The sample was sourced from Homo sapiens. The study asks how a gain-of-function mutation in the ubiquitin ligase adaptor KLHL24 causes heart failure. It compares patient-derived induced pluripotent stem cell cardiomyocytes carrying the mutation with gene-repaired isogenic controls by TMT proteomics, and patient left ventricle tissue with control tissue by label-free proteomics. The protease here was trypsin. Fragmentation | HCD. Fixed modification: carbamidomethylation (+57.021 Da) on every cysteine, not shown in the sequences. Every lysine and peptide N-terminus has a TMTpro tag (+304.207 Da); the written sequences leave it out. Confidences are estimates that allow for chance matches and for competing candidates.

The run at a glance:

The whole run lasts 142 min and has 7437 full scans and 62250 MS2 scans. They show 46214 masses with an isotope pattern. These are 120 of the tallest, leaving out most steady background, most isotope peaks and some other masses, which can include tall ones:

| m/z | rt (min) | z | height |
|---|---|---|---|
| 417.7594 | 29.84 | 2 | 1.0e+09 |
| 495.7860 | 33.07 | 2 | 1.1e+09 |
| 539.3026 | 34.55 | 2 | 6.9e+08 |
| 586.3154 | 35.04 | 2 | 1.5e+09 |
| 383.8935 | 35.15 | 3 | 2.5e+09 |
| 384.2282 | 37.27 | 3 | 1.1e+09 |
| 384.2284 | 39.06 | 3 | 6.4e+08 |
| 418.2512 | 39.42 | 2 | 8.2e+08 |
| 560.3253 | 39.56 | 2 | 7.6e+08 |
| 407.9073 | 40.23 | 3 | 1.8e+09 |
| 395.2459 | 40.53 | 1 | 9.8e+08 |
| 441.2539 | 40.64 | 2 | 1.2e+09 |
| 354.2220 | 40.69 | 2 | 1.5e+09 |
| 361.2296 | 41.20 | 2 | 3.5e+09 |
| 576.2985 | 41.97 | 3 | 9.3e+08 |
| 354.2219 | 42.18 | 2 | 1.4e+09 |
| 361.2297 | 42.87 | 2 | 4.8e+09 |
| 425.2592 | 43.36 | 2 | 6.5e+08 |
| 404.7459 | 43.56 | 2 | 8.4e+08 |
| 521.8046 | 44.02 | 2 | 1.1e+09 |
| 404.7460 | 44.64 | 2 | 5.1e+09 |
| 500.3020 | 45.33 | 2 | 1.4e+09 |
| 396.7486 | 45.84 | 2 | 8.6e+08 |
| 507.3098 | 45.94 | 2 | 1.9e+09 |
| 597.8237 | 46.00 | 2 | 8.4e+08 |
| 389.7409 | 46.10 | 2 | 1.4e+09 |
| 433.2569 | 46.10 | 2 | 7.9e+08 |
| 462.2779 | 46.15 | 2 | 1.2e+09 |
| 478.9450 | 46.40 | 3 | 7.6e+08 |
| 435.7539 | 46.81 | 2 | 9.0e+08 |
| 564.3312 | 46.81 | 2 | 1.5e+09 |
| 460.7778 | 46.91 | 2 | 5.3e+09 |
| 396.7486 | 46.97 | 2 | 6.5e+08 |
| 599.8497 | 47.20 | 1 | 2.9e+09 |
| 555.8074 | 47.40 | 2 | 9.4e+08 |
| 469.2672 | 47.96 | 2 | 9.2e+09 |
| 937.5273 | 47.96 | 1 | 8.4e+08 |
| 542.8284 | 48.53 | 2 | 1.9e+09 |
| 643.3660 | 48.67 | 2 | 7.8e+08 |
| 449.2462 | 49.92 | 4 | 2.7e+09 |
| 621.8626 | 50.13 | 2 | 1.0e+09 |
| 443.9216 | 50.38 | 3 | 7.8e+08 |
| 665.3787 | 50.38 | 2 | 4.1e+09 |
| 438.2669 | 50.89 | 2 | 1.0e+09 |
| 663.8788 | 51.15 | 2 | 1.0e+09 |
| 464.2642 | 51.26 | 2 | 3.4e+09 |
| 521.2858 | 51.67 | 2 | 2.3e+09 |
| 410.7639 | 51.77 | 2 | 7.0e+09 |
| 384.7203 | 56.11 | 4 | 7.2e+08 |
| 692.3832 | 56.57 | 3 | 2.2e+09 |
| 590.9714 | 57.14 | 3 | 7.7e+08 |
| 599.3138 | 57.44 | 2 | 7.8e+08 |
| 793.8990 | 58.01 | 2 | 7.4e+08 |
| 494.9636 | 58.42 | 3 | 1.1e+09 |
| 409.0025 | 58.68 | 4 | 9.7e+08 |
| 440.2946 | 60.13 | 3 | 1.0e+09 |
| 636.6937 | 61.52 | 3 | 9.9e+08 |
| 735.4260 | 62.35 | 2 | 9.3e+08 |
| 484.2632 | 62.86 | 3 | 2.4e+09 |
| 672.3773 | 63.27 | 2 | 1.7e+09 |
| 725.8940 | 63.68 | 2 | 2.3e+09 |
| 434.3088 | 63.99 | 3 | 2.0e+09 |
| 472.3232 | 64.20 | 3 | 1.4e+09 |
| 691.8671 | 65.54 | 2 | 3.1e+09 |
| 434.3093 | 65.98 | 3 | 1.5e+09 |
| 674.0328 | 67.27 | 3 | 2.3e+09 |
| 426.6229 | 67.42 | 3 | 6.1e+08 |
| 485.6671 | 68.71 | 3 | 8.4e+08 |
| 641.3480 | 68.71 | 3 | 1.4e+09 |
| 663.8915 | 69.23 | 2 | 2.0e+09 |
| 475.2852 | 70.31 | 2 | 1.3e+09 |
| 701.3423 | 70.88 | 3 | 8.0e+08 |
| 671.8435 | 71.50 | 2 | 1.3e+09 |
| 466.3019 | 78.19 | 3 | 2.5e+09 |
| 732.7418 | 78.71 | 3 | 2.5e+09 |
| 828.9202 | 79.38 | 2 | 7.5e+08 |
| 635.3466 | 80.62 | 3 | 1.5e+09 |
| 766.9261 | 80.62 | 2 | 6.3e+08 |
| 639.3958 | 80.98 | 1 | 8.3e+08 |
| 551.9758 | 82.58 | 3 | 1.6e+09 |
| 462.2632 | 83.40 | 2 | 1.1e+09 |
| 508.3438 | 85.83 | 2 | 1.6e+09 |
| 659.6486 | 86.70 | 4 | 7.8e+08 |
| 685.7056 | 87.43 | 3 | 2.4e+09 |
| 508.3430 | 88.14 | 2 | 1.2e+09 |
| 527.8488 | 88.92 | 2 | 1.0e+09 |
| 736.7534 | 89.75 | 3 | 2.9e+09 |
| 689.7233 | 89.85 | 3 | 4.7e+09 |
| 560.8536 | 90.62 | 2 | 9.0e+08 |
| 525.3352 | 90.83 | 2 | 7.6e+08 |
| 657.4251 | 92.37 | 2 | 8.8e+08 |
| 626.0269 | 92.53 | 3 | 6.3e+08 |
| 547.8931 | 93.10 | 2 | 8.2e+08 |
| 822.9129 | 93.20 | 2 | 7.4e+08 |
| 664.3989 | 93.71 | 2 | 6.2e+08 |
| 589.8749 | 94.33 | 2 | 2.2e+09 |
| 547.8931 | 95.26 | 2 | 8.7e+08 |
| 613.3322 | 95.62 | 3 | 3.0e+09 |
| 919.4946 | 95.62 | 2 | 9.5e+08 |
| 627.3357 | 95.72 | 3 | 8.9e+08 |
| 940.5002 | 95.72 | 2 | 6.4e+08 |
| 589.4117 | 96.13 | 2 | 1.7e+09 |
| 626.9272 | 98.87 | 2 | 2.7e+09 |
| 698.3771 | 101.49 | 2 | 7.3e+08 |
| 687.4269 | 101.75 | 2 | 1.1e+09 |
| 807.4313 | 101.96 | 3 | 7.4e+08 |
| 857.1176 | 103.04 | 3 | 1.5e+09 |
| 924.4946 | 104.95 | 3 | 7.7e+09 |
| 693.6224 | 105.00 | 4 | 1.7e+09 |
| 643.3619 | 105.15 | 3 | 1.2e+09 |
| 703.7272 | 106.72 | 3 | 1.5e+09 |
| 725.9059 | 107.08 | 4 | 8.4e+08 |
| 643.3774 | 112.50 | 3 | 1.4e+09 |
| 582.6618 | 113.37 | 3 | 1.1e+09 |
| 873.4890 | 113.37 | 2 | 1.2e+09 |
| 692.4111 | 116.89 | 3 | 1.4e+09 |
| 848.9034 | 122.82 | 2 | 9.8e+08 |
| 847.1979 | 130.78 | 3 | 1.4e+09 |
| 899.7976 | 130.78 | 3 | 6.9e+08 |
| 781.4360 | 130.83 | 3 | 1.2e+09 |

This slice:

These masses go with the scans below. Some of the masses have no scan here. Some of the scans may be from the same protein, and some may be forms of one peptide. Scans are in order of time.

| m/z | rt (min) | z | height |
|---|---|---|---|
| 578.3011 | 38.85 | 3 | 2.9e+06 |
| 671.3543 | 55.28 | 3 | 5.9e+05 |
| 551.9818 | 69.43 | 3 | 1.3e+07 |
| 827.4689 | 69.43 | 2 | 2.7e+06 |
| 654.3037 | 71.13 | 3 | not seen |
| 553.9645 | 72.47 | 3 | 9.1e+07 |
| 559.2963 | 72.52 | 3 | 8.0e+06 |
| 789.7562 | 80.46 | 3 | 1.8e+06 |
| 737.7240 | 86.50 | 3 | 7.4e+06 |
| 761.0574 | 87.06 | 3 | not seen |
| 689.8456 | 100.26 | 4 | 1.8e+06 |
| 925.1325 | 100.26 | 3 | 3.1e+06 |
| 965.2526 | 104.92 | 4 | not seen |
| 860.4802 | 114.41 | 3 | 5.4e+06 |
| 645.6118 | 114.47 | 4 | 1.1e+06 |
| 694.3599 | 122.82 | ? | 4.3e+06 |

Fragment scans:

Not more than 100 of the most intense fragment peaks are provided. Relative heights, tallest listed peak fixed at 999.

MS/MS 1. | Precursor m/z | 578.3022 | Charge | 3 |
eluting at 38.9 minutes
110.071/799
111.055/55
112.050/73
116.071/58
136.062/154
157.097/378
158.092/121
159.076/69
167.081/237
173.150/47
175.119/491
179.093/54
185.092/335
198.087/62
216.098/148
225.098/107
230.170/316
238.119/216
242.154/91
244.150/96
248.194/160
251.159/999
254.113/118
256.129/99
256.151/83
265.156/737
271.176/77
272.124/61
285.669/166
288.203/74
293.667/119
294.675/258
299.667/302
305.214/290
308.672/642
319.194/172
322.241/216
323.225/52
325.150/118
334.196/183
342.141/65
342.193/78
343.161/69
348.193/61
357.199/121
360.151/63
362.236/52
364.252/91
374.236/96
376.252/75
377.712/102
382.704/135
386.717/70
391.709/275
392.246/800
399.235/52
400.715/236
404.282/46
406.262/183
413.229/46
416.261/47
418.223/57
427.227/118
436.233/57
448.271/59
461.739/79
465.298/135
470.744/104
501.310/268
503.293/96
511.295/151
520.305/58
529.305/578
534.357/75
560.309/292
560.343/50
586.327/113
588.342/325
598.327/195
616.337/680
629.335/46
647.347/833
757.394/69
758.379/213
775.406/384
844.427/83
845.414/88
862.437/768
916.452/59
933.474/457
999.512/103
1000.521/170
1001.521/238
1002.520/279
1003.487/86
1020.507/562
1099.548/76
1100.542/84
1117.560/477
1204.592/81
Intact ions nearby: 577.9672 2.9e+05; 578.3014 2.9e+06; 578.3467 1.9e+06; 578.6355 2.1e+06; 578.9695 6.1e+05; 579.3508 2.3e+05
Putative IDs:
  SHSPSASQSGSQLR, 99%
From: LIM domain only protein 7 (LMO7, Q8WWI1)
Peak labels: 175.119 is y1 +R, 288.203 is y2 +L, 416.261 is y3 +Q, 503.293 is y4 +S, 560.309 is y5 +G, 647.347 is y6 +S, 775.406 is y7 +Q, 862.437 is y8 +S, 933.474 is y9 +A, 1020.507 is y10 +S, 1117.560 is y11 +P, 1204.592 is y12 +S, 392.246 is b1 +S, 529.305 is b2 +H, 265.156 is b2^2, 616.337 is b3 +S, 308.672 is b3^2, 357.199 is b4^2 +P, 400.715 is b5^2 +S, 436.233 is b6^2 +A, 158.092 is y1-NH3, 271.176 is y2-NH3, 399.235 is y3-NH3, 629.335 is y6-H2O, 757.394 is y7-H2O, 758.379 is y7-NH3, 844.427 is y8-H2O, 845.414 is y8-NH3, 916.452 is y9-NH3, 1003.487 is y10-NH3, 1099.548 is y11-H2O, 1100.542 is y11-NH3, 511.295 is b2-H2O, 256.151 is b2-H2O^2, 598.327 is b3-H2O, 299.667 is b3-H2O^2, 348.193 is b4-H2O^2, 391.709 is b5-H2O^2, 427.227 is b6-H2O^2, 470.744 is b7-H2O^2, 364.252 is a1, 501.310 is a2, 588.342 is a3, 157.097 is internal SP-CO, 159.076 is internal SA, 167.081 is internal SP-H2O, 185.092 is internal SP, 198.087 is internal SQ-H2O, 216.098 is internal SQ, 225.098 is internal HS, 238.119 is internal PSA-H2O, 254.113 is internal SPS-H2O, 256.129 is internal PSA, 272.124 is internal SPS, 343.161 is internal SPSA, 360.151 is internal SQSG, 110.071 is imm(H), 305.214 is intact tag

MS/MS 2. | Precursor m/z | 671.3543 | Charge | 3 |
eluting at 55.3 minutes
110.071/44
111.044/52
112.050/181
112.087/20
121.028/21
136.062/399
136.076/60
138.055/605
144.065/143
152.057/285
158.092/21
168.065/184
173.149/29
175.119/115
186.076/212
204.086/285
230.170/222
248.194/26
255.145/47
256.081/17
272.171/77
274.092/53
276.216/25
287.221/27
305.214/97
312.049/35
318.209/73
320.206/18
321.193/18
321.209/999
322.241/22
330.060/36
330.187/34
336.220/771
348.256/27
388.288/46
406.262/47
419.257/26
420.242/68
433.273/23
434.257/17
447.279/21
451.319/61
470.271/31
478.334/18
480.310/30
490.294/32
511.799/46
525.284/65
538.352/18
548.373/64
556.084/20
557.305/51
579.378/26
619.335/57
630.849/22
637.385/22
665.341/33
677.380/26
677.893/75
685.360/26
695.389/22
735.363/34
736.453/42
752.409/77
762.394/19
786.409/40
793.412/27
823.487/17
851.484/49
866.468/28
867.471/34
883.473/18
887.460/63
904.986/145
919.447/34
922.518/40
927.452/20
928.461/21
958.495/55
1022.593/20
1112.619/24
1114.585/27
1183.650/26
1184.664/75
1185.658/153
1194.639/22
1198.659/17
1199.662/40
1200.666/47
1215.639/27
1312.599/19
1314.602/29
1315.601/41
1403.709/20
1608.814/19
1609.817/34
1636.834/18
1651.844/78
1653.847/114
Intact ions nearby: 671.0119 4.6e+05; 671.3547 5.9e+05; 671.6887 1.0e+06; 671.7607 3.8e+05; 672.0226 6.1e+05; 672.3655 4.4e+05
Putative IDs:
  TSTTGVATTQSPTPR plus O-linked sugar of composition HexNAc1 (+203.079 Da), site not determined, 90%
From: LIM domain only protein 7 (LMO7, Q8WWI1)
Peak labels: 175.119 is y1 +R, 272.171 is y2 +P, 470.271 is y4 +PT, 557.305 is y5 +S, 685.360 is y6 +Q, 786.409 is y7 +T, 887.460 is y8 +T, 958.495 is y9 +A, 1114.585 is y11 +GV, 1215.639 is y12 +T, 1403.709 is y14 +ST, 406.262 is b1 +T, 695.389 is b4 +STT, 752.409 is b5 +G, 851.484 is b6 +V, 922.518 is b7 +A, 158.092 is y1-NH3, 255.145 is y2-NH3, 677.380 is b4-H2O, 823.487 is a6, 138.055 is ox HexNAc fragment, 144.065 is ox HexNAc fragment, 168.065 is ox HexNAc-2H2O, 186.076 is ox HexNAc-H2O, 204.086 is ox HexNAc, 904.986 is Y0^2, 112.087 is imm(R-NH3), 305.214 is intact tag

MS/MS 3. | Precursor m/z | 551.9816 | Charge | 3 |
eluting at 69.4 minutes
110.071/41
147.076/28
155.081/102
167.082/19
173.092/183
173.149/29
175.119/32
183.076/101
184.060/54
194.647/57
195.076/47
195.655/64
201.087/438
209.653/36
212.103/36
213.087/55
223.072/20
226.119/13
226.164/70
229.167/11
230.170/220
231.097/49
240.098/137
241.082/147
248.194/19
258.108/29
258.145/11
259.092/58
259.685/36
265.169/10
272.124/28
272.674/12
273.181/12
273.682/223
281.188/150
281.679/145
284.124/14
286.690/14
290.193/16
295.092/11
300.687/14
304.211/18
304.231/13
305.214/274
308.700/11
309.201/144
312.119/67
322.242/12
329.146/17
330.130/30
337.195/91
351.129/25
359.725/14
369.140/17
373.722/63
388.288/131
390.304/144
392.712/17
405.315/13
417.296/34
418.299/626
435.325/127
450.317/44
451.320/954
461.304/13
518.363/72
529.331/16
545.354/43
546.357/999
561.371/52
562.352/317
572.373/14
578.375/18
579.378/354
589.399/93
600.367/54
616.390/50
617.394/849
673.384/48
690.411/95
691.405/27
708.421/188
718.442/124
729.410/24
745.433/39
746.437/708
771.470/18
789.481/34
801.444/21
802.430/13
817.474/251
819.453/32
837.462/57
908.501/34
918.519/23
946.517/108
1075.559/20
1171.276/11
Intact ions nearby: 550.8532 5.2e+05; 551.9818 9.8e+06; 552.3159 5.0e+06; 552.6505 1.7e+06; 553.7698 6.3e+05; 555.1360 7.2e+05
Putative IDs:
  LQAEAEEQK, 99%
From: LIM domain only protein 7 (LMO7, Q8WWI1)
Peak labels: 451.320 is y1 +K, 226.164 is y1^2, 579.378 is y2 +Q, 290.193 is y2^2, 708.421 is y3 +E, 837.462 is y4 +E, 908.501 is y5 +A, 418.299 is b1 +L, 546.357 is b2 +Q, 617.394 is b3 +A, 746.437 is b4 +E, 817.474 is b5 +A, 946.517 is b6 +E, 1075.559 is b7 +E, 561.371 is y2-H2O, 562.352 is y2-NH3, 281.679 is y2-NH3^2, 690.411 is y3-H2O, 819.453 is y4-H2O, 529.331 is b2-NH3, 600.367 is b3-NH3, 729.410 is b4-NH3, 390.304 is a1, 518.363 is a2, 589.399 is a3, 718.442 is a4, 789.481 is a5, 918.519 is a6, 173.092 is internal AE-CO, 183.076 is internal AE-H2O, 201.087 is internal AE, 231.097 is internal EE-CO, 240.098 is internal EQ-H2O, 241.082 is internal EE-H2O, 258.108 is internal EQ, 259.092 is internal EE, 272.124 is internal AEA, 312.119 is internal EAE-H2O, 329.146 is internal QAE, 330.130 is internal EAE, 305.214 is intact tag

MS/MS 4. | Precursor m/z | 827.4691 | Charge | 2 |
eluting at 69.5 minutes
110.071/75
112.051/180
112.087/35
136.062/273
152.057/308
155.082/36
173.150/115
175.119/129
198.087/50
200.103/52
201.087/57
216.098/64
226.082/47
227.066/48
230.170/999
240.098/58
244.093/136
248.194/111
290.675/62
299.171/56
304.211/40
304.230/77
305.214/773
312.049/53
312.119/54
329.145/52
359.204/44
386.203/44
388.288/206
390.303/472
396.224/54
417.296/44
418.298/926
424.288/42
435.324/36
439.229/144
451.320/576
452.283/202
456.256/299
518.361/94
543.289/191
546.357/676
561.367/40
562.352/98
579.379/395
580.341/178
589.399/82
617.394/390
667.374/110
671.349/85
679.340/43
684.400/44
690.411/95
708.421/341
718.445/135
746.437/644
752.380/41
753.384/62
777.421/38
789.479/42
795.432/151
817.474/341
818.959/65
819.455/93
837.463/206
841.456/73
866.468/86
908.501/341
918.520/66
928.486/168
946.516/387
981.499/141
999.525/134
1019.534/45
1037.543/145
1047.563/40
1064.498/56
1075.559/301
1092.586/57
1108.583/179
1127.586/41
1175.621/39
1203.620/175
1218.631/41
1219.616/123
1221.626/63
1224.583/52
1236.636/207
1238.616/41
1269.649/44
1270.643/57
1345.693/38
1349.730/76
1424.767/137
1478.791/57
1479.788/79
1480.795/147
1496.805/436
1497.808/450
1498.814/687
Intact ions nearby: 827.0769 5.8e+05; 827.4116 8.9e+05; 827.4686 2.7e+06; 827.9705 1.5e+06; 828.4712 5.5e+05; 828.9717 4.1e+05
Same neutral mass as scan 3, in a different charge state and at about the same time. Recurring here: that scan's b5, b6, b7, y1, y2, y3, y4 and y5.
Putative IDs:
  LQAEAEEQK, 99%
From: LIM domain only protein 7 (LMO7, Q8WWI1)
Peak labels: 451.320 is y1 +K, 579.379 is y2 +Q, 708.421 is y3 +E, 837.463 is y4 +E, 908.501 is y5 +A, 1037.543 is y6 +E, 1108.583 is y7 +A, 1236.636 is y8 +Q, 418.298 is b1 +L, 546.357 is b2 +Q, 617.394 is b3 +A, 746.437 is b4 +E, 817.474 is b5 +A, 946.516 is b6 +E, 1075.559 is b7 +E, 1203.620 is b8 +Q, 561.367 is y2-H2O, 562.352 is y2-NH3, 690.411 is y3-H2O, 819.455 is y4-H2O, 1019.534 is y6-H2O, 1218.631 is y8-H2O, 1219.616 is y8-NH3, 390.303 is a1, 518.361 is a2, 589.399 is a3, 718.445 is a4, 789.479 is a5, 918.520 is a6, 1047.563 is a7, 1175.621 is a8, 818.959 is precursor-NH3^2, 200.103 is internal QA, 201.087 is internal AE, 329.145 is internal QAE, 305.214 is intact tag

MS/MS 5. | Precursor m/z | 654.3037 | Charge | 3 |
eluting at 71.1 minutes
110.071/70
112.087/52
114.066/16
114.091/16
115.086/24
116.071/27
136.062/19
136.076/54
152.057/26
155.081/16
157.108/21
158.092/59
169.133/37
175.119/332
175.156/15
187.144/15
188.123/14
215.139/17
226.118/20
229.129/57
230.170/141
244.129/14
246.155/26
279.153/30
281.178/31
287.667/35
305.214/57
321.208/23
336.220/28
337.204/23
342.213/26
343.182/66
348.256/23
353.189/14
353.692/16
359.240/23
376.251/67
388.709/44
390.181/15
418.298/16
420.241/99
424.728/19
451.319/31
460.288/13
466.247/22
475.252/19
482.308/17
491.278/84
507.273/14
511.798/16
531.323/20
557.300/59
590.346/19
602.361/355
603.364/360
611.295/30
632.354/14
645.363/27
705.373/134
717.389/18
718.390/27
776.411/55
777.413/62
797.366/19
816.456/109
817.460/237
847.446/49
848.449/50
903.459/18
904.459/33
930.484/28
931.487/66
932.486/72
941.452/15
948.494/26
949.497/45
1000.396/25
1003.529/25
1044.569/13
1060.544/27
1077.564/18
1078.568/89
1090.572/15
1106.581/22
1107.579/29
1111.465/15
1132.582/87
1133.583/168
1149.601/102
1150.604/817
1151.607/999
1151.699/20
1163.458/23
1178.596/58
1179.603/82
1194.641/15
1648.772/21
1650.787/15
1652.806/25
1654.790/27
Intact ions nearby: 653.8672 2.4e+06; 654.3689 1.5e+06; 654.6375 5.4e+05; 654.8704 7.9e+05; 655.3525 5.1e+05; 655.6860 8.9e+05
Putative IDs:
  N(deam)HQLYCNDCYLR, 65%
From: LIM domain only protein 7 (LMO7, Q8WWI1), if the peptide is right
Peak labels: 175.119 is y1 +R, 611.295 is y4 +CYL, 1000.396 is y7 +CND, 1163.458 is y8 +Y, 420.241 is b1 +N(deam), 557.300 is b2 +H, 279.153 is b2^2, 343.182 is b3^2 +Q, 157.108 is y1-H2O, 158.092 is y1-NH3, 110.071 is imm(H), 112.087 is imm(R-NH3), 136.076 is imm(Y), 305.214 is intact tag

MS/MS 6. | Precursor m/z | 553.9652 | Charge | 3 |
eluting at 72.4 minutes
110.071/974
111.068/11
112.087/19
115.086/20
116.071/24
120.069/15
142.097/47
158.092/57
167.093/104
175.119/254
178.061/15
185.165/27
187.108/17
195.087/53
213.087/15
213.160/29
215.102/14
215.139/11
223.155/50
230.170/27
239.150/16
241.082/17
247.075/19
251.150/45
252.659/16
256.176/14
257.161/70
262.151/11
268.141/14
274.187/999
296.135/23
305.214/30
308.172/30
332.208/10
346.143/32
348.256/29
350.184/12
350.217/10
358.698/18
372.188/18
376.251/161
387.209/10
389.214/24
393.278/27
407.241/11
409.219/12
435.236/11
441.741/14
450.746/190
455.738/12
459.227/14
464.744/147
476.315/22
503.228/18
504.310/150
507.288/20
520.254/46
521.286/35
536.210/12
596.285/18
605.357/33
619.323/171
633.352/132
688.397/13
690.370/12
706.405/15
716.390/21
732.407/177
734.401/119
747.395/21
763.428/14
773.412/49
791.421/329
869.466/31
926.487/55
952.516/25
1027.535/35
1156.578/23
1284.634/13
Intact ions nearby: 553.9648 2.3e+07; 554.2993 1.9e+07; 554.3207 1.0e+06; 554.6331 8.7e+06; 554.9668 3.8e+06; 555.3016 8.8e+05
Putative IDs:
  AQETGHLVMDVR, 99%
From: LIM domain only protein 7 (LMO7, Q8WWI1)
Peak labels: 175.119 is y1 +R, 274.187 is y2 +V, 389.214 is y3 +D, 520.254 is y4 +M, 619.323 is y5 +V, 732.407 is y6 +L, 869.466 is y7 +H, 435.236 is y7^2, 926.487 is y8 +G, 1027.535 is y9 +T, 1156.578 is y10 +E, 1284.634 is y11 +Q, 376.251 is b1 +A, 504.310 is b2 +Q, 633.352 is b3 +E, 734.401 is b4 +T, 791.421 is b5 +G, 464.744 is b6^2 +H, 521.286 is b7^2 +L, 158.092 is y1-NH3, 256.176 is y2-H2O, 257.161 is y2-NH3, 372.188 is y3-NH3, 503.228 is y4-NH3, 716.390 is b4-H2O, 773.412 is b5-H2O, 455.738 is b6-H2O^2, 348.256 is a1, 476.315 is a2, 605.357 is a3, 706.405 is a4, 763.428 is a5, 167.093 is internal GH-CO, 185.165 is internal LV-CO, 187.108 is internal DV-CO, 195.087 is internal GH, 213.160 is internal LV, 215.102 is internal DV, 223.155 is internal HL-CO, 247.075 is internal MD, 251.150 is internal HL, 296.135 is internal TGH, 308.172 is internal GHL, 346.143 is internal VMD, 350.217 is internal HLV, 407.241 is internal GHLV, 409.219 is internal TGHL, 459.227 is internal LVMD, 110.071 is imm(H), 112.087 is imm(R-NH3), 305.214 is intact tag

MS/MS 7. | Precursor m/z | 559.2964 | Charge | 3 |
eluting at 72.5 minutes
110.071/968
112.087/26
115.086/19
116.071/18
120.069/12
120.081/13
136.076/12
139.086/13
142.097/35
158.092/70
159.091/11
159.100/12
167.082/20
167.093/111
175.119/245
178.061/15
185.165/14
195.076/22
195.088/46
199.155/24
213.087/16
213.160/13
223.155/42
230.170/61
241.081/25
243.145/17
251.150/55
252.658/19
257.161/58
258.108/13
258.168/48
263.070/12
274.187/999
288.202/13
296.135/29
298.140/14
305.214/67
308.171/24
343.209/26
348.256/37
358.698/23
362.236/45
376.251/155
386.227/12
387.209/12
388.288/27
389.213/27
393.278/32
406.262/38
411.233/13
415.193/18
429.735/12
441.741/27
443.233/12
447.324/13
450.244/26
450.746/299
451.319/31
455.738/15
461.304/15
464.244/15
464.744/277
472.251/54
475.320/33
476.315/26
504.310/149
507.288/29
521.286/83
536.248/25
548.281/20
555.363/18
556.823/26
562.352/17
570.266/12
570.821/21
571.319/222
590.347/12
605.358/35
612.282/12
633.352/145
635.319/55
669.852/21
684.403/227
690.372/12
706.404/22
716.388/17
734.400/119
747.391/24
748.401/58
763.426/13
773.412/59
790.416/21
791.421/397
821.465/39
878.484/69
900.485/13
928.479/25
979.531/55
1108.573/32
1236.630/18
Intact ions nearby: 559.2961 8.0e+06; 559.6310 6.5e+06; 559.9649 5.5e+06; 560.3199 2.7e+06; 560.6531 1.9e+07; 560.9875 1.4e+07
Compared with scan 6, the neutral mass is about 15.99 Da heavier. The peaks in common include that scan's b3, b4, b5, b6^2, b7^2, y1, y2 and y3. Moved by the same mass, divided by the ion's charge: scan 6's y4 to 536.248, y5 to 635.319, y6 to 748.401, y7^2 to 443.233.
Putative IDs:
  AQETGHLVM(ox)DVR, 99%
From: LIM domain only protein 7 (LMO7, Q8WWI1)
Peak labels: 175.119 is y1 +R, 274.187 is y2 +V, 389.213 is y3 +D, 536.248 is y4 +M(ox), 635.319 is y5 +V, 748.401 is y6 +L, 443.233 is y7^2 +H, 376.251 is b1 +A, 504.310 is b2 +Q, 633.352 is b3 +E, 734.400 is b4 +T, 791.421 is b5 +G, 928.479 is b6 +H, 464.744 is b6^2, 521.286 is b7^2 +L, 570.821 is b8^2 +V, 158.092 is y1-NH3, 257.161 is y2-NH3, 472.251 is y4-CH4SO, 571.319 is y5-CH4SO, 684.403 is y6-CH4SO, 821.465 is y7-CH4SO, 411.233 is y7-CH4SO^2, 878.484 is y8-CH4SO, 979.531 is y9-CH4SO, 1108.573 is y10-CH4SO, 1236.630 is y11-CH4SO, 716.388 is b4-H2O, 773.412 is b5-H2O, 455.738 is b6-H2O^2, 348.256 is a1, 476.315 is a2, 605.358 is a3, 706.404 is a4, 763.426 is a5, 900.485 is a6, 167.093 is internal GH-CO, 185.165 is internal LV-CO, 195.088 is internal GH, 213.160 is internal LV, 223.155 is internal HL-CO, 251.150 is internal HL, 258.108 is internal QE, 263.070 is internal M(ox)D, 296.135 is internal TGH, 308.171 is internal GHL, 110.071 is imm(H), 112.087 is imm(R-NH3), 305.214 is intact tag

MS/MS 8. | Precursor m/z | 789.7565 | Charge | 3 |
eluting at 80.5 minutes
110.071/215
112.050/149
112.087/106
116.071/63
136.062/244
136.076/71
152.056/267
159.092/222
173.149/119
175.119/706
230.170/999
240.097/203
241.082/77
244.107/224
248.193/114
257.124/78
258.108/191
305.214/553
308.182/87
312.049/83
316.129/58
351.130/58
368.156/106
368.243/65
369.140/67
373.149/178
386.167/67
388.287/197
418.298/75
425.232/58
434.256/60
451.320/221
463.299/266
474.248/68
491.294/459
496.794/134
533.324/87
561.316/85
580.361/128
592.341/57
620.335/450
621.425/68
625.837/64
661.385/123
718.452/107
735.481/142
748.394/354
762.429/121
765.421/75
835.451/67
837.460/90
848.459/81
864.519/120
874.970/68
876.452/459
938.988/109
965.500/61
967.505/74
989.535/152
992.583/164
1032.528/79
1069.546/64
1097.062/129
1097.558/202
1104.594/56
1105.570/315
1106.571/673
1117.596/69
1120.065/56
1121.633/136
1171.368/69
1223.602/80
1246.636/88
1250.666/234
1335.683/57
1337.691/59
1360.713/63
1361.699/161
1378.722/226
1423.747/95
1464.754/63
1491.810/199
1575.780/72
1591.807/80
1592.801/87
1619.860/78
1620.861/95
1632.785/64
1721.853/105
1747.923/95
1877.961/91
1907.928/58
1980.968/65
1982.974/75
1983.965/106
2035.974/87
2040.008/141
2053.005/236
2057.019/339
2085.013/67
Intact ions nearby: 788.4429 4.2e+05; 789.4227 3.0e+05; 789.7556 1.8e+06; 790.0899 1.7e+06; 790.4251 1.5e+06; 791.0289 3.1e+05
Putative IDs:
  WEQQLQEEQEQKR, 99%
From: LIM domain only protein 7 (LMO7, Q8WWI1)
Peak labels: 175.119 is y1 +R, 735.481 is y3 +QK, 368.243 is y3^2, 864.519 is y4 +E, 992.583 is y5 +Q, 496.794 is y5^2, 1121.633 is y6 +E, 561.316 is y6^2, 1250.666 is y7 +E, 625.837 is y7^2, 1378.722 is y8 +Q, 1491.810 is y9 +L, 1619.860 is y10 +Q, 1747.923 is y11 +Q, 938.988 is y12^2 +E, 491.294 is b1 +W, 620.335 is b2 +E, 748.394 is b3 +Q, 876.452 is b4 +Q, 989.535 is b5 +L, 1117.596 is b6 +Q, 1246.636 is b7 +E, 1632.785 is b10 +EQE, 718.452 is y3-NH3, 1104.594 is y6-NH3, 1360.713 is y8-H2O, 1361.699 is y8-NH3, 463.299 is a1, 592.341 is a2, 848.459 is a4, 368.156 is internal EQQ-H2O, 386.167 is internal EQQ, 112.087 is imm(R-NH3), 159.092 is imm(W), 305.214 is intact tag, 1620.861 is y10 iso1

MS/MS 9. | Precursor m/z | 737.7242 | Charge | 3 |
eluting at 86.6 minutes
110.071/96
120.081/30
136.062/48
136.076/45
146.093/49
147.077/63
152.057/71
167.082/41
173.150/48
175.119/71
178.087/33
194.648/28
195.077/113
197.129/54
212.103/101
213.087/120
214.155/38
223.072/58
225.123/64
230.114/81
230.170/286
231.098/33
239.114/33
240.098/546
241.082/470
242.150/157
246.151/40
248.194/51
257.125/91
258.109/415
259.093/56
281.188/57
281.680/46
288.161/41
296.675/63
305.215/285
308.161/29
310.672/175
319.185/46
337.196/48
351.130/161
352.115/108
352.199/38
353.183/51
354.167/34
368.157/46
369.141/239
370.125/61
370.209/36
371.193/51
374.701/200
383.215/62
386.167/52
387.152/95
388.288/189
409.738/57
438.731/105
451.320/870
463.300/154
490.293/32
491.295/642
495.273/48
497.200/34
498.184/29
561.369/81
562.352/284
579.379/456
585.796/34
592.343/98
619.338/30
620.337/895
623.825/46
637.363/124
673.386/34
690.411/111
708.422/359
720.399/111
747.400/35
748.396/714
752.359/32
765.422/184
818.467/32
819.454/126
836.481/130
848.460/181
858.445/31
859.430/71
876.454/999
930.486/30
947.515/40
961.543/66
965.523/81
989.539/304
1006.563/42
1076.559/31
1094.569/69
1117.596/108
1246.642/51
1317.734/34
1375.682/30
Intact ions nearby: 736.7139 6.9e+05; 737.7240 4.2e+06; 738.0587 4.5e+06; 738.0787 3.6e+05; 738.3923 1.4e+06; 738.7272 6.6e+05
Relative to scan 8, the neutral mass is about 156.10 Da lighter. The peaks in common include scan 8's b1, b2, b3, b4, b5, b6 and b7. Moved by the same mass: scan 8's y3 to 579.379 (y2 here), y4 to 708.422 (y3 here), y5 to 836.481 (y4 here), y6 to 965.523 (y5 here), y7 to 1094.569 (y6 here).
Putative IDs:
  WEQQLQEEQEQK, 99%
From: LIM domain only protein 7 (LMO7, Q8WWI1)
Peak labels: 451.320 is y1 +K, 579.379 is y2 +Q, 708.422 is y3 +E, 836.481 is y4 +Q, 965.523 is y5 +E, 1094.569 is y6 +E, 491.295 is b1 +W, 620.337 is b2 +E, 748.396 is b3 +Q, 876.454 is b4 +Q, 989.539 is b5 +L, 1117.596 is b6 +Q, 1246.642 is b7 +E, 1375.682 is b8 +E, 561.369 is y2-H2O, 562.352 is y2-NH3, 281.680 is y2-NH3^2, 690.411 is y3-H2O, 818.467 is y4-H2O, 819.454 is y4-NH3, 409.738 is y4-H2O^2, 947.515 is y5-H2O, 1076.559 is y6-H2O, 858.445 is b4-H2O, 859.430 is b4-NH3, 463.300 is a1, 592.343 is a2, 720.399 is a3, 848.460 is a4, 961.543 is a5, 214.155 is internal QL-CO, 230.114 is internal EQ-CO, 231.098 is internal EE-CO, 240.098 is internal EQ-H2O, 241.082 is internal EE-H2O, 242.150 is internal QL, 257.125 is internal QQ, 258.109 is internal EQ, 259.093 is internal EE, 353.183 is internal LQE-H2O, 368.157 is internal EQQ-H2O, 369.141 is internal QEE-H2O, 370.209 is internal QQL, 371.193 is internal LQE, 386.167 is internal EQQ, 387.152 is internal QEE, 305.215 is intact tag

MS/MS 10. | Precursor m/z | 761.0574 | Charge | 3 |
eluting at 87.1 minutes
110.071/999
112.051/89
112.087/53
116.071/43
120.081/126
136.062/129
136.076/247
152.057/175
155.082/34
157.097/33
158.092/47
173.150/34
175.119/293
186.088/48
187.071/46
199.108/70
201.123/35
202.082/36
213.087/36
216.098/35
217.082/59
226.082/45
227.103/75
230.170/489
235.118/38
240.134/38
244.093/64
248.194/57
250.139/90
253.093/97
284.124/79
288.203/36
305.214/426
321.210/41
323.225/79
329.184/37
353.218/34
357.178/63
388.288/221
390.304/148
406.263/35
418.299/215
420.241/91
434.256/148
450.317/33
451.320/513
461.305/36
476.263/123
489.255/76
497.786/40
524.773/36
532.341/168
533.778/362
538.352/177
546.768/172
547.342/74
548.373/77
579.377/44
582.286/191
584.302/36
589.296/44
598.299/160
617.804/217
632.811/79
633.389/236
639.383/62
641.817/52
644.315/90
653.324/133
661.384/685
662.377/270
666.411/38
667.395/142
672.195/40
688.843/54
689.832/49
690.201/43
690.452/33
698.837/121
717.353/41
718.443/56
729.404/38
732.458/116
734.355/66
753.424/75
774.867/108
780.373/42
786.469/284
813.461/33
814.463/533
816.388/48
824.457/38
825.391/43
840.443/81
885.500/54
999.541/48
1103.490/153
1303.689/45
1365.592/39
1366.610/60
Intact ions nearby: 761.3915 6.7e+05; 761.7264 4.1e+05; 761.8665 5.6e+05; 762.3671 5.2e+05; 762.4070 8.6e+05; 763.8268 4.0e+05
Putative IDs: no confident match

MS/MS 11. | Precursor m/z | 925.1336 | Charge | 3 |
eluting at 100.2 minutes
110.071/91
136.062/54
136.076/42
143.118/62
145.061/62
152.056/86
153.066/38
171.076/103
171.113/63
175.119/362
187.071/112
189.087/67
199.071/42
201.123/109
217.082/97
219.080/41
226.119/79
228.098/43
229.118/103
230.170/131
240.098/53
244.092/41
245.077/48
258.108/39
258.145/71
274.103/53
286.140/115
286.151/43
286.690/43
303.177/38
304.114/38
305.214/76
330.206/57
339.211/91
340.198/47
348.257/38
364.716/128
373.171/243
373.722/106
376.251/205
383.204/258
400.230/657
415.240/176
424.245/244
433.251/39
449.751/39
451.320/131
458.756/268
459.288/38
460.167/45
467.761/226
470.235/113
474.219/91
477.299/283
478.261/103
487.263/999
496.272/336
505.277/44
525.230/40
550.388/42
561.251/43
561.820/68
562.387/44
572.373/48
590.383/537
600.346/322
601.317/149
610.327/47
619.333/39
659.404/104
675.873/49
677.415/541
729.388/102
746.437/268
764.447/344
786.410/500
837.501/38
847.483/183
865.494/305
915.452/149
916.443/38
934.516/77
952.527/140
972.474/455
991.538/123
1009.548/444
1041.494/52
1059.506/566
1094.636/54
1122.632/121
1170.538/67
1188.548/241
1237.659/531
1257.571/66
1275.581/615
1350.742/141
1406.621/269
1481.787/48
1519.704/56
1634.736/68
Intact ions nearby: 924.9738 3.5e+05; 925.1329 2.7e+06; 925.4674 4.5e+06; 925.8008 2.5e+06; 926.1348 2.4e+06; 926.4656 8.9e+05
Putative IDs:
  ATLSSTSGLDLM(ox)SESGEGEISPQR with an M+1 precursor, 90%
From: LIM domain only protein 7 (LMO7, Q8WWI1)
Peak labels: 175.119 is y1 +R, 303.177 is y2 +Q, 400.230 is y3 +P, 487.263 is y4 +S, 600.346 is y5 +I, 729.388 is y6 +E, 786.410 is y7 +G, 915.452 is y8 +E, 972.474 is y9 +G, 1059.506 is y10 +S, 1188.548 is y11 +E, 1275.581 is y12 +S, 376.251 is b1 +A, 477.299 is b2 +T, 590.383 is b3 +L, 677.415 is b4 +S, 764.447 is b5 +S, 865.494 is b6 +T, 952.527 is b7 +S, 1009.548 is b8 +G, 1122.632 is b9 +L, 1237.659 is b10 +D, 1350.742 is b11 +L, 286.151 is y2-NH3, 383.204 is y3-NH3, 470.235 is y4-NH3, 1041.494 is y10-H2O, 1170.538 is y11-H2O, 1257.571 is y12-H2O, 459.288 is b2-H2O, 572.373 is b3-H2O, 659.404 is b4-H2O, 746.437 is b5-H2O, 847.483 is b6-H2O, 934.516 is b7-H2O, 991.538 is b8-H2O, 348.257 is a1, 562.387 is a3, 837.501 is a6, 1094.636 is a9, 143.118 is internal GL-CO, 145.061 is internal SG, 171.076 is internal ST-H2O, 171.113 is internal GL, 187.071 is internal GE, 189.087 is internal ST, 199.071 is internal SE-H2O, 201.123 is internal LS, 217.082 is internal SE, 226.119 is internal PQ, 229.118 is internal LD, 244.092 is internal GEG, 258.145 is internal SGL, 274.103 is internal ESG, 286.140 is internal GLD, 304.114 is internal SES, 373.171 is internal SGLD, 305.214 is intact tag

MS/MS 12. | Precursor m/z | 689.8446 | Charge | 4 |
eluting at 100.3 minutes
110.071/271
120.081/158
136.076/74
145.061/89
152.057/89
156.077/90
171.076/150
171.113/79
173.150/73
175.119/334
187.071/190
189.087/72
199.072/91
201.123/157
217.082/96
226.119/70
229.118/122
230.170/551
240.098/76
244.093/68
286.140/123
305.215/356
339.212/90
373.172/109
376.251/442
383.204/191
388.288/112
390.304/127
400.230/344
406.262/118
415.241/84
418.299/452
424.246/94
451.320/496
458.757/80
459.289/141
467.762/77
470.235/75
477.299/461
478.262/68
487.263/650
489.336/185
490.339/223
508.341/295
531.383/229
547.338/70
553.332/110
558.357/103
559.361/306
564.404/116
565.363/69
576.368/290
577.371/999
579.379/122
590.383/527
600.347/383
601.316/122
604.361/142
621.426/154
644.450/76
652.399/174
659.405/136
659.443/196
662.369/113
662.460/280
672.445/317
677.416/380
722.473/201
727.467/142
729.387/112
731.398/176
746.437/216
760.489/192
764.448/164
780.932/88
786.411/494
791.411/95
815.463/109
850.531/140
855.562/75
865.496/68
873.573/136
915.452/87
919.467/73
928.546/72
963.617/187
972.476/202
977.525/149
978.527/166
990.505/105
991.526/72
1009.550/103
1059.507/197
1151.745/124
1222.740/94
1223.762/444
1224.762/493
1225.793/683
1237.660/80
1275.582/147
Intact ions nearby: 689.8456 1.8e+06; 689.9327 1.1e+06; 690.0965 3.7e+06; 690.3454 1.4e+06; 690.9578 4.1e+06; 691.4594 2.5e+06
Putative IDs:
  ATLSSTSGLDLMSESGEGEISPQR, 99%
From: LIM domain only protein 7 (LMO7, Q8WWI1)
Peak labels: 175.119 is y1 +R, 400.230 is y3 +PQ, 487.263 is y4 +S, 600.347 is y5 +I, 729.387 is y6 +E, 786.411 is y7 +G, 915.452 is y8 +E, 972.476 is y9 +G, 1059.507 is y10 +S, 1275.582 is y12 +SE, 376.251 is b1 +A, 477.299 is b2 +T, 590.383 is b3 +L, 677.416 is b4 +S, 764.448 is b5 +S, 865.496 is b6 +T, 1009.550 is b8 +SG, 1237.660 is b10 +LD, 383.204 is y3-NH3, 470.235 is y4-NH3, 459.289 is b2-H2O, 659.405 is b4-H2O, 746.437 is b5-H2O, 244.093 is internal GEG, 286.140 is internal GLD, 373.172 is internal SGLD, 305.215 is intact tag

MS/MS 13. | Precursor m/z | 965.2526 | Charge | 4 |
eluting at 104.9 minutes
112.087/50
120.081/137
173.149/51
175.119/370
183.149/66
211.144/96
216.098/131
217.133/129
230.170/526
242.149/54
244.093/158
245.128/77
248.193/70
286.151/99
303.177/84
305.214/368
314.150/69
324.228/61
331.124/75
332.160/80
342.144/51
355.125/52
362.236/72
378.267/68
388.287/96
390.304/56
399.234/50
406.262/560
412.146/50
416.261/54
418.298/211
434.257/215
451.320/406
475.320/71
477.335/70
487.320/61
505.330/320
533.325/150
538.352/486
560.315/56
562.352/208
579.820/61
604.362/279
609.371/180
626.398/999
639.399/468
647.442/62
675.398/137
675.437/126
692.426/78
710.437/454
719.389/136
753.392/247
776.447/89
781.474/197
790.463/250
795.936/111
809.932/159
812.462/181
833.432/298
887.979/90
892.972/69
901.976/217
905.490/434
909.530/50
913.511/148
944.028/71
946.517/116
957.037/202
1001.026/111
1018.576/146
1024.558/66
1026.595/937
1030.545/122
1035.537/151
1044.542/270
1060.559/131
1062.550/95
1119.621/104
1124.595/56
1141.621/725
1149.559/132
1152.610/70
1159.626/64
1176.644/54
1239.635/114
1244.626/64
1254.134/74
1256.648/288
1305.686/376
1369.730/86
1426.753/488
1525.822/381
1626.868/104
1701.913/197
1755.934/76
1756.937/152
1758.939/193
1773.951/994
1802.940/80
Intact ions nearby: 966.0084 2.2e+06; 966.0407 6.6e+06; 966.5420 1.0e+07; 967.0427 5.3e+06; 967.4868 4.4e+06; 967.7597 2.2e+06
Putative IDs:
  EVAATEEDVTRLPSPTSPFSSLSQDQAATSK, 99%
From: LIM domain only protein 7 (LMO7, Q8WWI1)
Peak labels: 451.320 is y1 +K, 538.352 is y2 +S, 639.399 is y3 +T, 710.437 is y4 +A, 781.474 is y5 +A, 909.530 is y6 +Q, 1024.558 is y7 +D, 1152.610 is y8 +Q, 1305.686 is y22^2, 434.257 is b1 +E, 533.325 is b2 +V, 604.362 is b3 +A, 675.398 is b4 +A, 776.447 is b5 +T, 905.490 is b6 +E, 1149.559 is b8 +ED, 753.392 is b11^2 +VTR, 809.932 is b12^2 +L, 1802.940 is b14 +PS, 901.976 is b14^2, 1001.026 is b16^2 +PT, 1044.542 is b17^2 +S, 692.426 is y4-H2O, 892.972 is b14-H2O^2, 1035.537 is b17-H2O^2, 1244.626 is b21-H2O^2, 406.262 is a1, 505.330 is a2, 242.149 is internal VAA, 314.150 is internal SPF-H2O, 331.124 is internal SQD, 332.160 is internal SPF, 112.087 is imm(R-NH3), 120.081 is imm(F), 305.214 is intact tag
Probably mixed in: TVGIDDLTGEPLIQR [z=2] - 175.119 is y1, 303.177 is y2, 416.261 is y3, 562.352 is b3, 626.398 is y5, 675.437 is b4, 790.463 is b5, 812.462 is y7, 913.511 is y8, 1018.576 is b7, 1026.595 is y9, 1119.621 is b8, 1141.621 is y10, 1176.644 is b9, 1256.648 is y11, 1369.730 is y12, 1426.753 is y13, 1525.822 is y14

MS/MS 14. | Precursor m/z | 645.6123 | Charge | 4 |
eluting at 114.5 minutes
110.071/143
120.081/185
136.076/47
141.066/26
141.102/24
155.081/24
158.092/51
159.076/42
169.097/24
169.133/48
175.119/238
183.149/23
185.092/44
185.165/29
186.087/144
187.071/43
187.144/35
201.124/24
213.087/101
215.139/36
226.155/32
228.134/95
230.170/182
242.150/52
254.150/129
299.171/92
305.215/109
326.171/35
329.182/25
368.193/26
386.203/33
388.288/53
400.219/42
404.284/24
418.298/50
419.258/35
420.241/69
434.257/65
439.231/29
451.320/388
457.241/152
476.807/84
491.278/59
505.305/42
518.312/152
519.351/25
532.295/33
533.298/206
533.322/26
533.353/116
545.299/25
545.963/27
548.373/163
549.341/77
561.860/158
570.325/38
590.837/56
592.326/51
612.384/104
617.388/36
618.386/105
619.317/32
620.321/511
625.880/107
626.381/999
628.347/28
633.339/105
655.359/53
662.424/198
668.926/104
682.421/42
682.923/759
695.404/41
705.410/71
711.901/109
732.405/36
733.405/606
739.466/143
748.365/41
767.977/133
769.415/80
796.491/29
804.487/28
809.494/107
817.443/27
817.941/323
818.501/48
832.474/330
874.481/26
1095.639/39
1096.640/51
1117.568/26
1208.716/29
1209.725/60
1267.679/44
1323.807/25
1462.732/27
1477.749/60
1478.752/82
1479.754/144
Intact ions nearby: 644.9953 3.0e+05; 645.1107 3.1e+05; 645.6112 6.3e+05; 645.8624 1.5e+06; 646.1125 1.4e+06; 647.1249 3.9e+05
Putative IDs:
  EGELVLPDLEKDDMIVR, 99%
From: LIM domain only protein 7 (LMO7, Q8WWI1)
Peak labels: 175.119 is y1 +R, 518.312 is y4 +MIV, 633.339 is y5 +D, 748.365 is y6 +D, 590.837 is y7^2 +K, 655.359 is y8^2 +E, 711.901 is y9^2 +L, 769.415 is y10^2 +D, 817.941 is y11^2 +P, 874.481 is y12^2 +L, 434.257 is b1 +E, 491.278 is b2 +G, 620.321 is b3 +E, 733.405 is b4 +L, 832.474 is b5 +V, 158.092 is y1-NH3, 592.326 is a3, 705.410 is a4, 326.171 is internal LPD, 305.215 is intact tag

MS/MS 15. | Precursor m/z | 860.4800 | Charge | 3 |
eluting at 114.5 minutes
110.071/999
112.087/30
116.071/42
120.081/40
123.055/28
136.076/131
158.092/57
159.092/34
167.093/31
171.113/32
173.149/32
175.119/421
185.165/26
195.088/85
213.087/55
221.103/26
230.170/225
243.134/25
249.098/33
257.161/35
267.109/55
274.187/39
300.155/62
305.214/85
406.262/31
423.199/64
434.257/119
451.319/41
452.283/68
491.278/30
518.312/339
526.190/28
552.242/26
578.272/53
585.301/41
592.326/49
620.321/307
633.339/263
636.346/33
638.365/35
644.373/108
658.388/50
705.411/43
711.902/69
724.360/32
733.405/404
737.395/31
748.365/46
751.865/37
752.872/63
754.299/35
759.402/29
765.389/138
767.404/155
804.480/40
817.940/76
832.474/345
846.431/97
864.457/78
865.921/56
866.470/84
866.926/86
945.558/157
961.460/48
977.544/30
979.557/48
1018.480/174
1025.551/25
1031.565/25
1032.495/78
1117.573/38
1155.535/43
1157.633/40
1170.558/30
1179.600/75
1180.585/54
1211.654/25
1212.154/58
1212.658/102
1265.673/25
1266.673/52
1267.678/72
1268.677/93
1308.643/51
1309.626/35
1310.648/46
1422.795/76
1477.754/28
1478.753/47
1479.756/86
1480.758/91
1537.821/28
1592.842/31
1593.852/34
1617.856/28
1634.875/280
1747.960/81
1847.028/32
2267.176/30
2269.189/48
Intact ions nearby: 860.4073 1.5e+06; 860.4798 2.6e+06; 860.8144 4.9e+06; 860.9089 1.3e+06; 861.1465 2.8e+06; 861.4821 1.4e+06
The same neutral mass as scan 14, in a different charge state and at about the same time. The peaks in common include scan 14's b4, b5, y1, y4, y5, y6, y9^2 and y11^2.
Putative IDs:
  EGELVLPDLEKDDMIVR, 99%
From: LIM domain only protein 7 (LMO7, Q8WWI1)
Peak labels: 175.119 is y1 +R, 274.187 is y2 +V, 518.312 is y4 +MI, 633.339 is y5 +D, 748.365 is y6 +D, 1422.795 is y9 +LEK, 711.902 is y9^2, 1537.821 is y10 +D, 1634.875 is y11 +P, 817.940 is y11^2, 1747.960 is y12 +L, 1847.028 is y13 +V, 434.257 is b1 +E, 491.278 is b2 +G, 620.321 is b3 +E, 733.405 is b4 +L, 832.474 is b5 +V, 945.558 is b6 +L, 1157.633 is b8 +PD, 1031.565 is b13^2, 158.092 is y1-NH3, 257.161 is y2-NH3, 1617.856 is y11-NH3, 406.262 is a1, 592.326 is a3, 705.411 is a4, 804.480 is a5, 300.155 is internal GEL, 112.087 is imm(R-NH3), 305.214 is intact tag

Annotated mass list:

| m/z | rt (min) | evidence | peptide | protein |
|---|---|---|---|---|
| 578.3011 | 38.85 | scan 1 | SHSPSASQSGSQLR | LMO7 |
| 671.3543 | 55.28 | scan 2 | TSTTGVATTQSPTPR with O-linked sugar of composition HexNAc1 (+203.079 Da); the site is not settled | LMO7 |
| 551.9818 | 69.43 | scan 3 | LQAEAEEQK | LMO7 |
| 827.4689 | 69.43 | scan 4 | LQAEAEEQK | LMO7 |
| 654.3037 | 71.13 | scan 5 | N(deam)HQLYCNDCYLR (uncertain) | LMO7, if the peptide is right |
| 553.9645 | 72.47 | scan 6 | AQETGHLVMDVR | LMO7 |
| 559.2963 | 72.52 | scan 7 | AQETGHLVM(ox)DVR | LMO7 |
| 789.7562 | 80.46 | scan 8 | WEQQLQEEQEQKR | LMO7 |
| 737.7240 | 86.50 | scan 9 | WEQQLQEEQEQK | LMO7 |
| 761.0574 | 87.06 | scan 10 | unassigned | - |
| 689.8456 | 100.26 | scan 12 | ATLSSTSGLDLMSESGEGEISPQR | LMO7 |
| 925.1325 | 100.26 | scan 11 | ATLSSTSGLDLM(ox)SESGEGEISPQR with an M+1 precursor | LMO7 |
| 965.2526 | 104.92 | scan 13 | EVAATEEDVTRLPSPTSPFSSLSQDQAATSK | LMO7 |
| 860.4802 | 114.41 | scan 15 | EGELVLPDLEKDDMIVR | LMO7 |
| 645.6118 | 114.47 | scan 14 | EGELVLPDLEKDDMIVR | LMO7 |
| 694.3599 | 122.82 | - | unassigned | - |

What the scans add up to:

- Scans 1, 2, 3, 4, 6, 7, 8, 9, 11, 12, 13, 14 and 15: 9 peptides of LIM domain only protein 7 (LMO7, Q8WWI1). These scans cover residues 556-572, 975-1029, 1111-1122, 1350-1371 and 1576-1604 of its 1683 residues. Scan 5 may belong here too.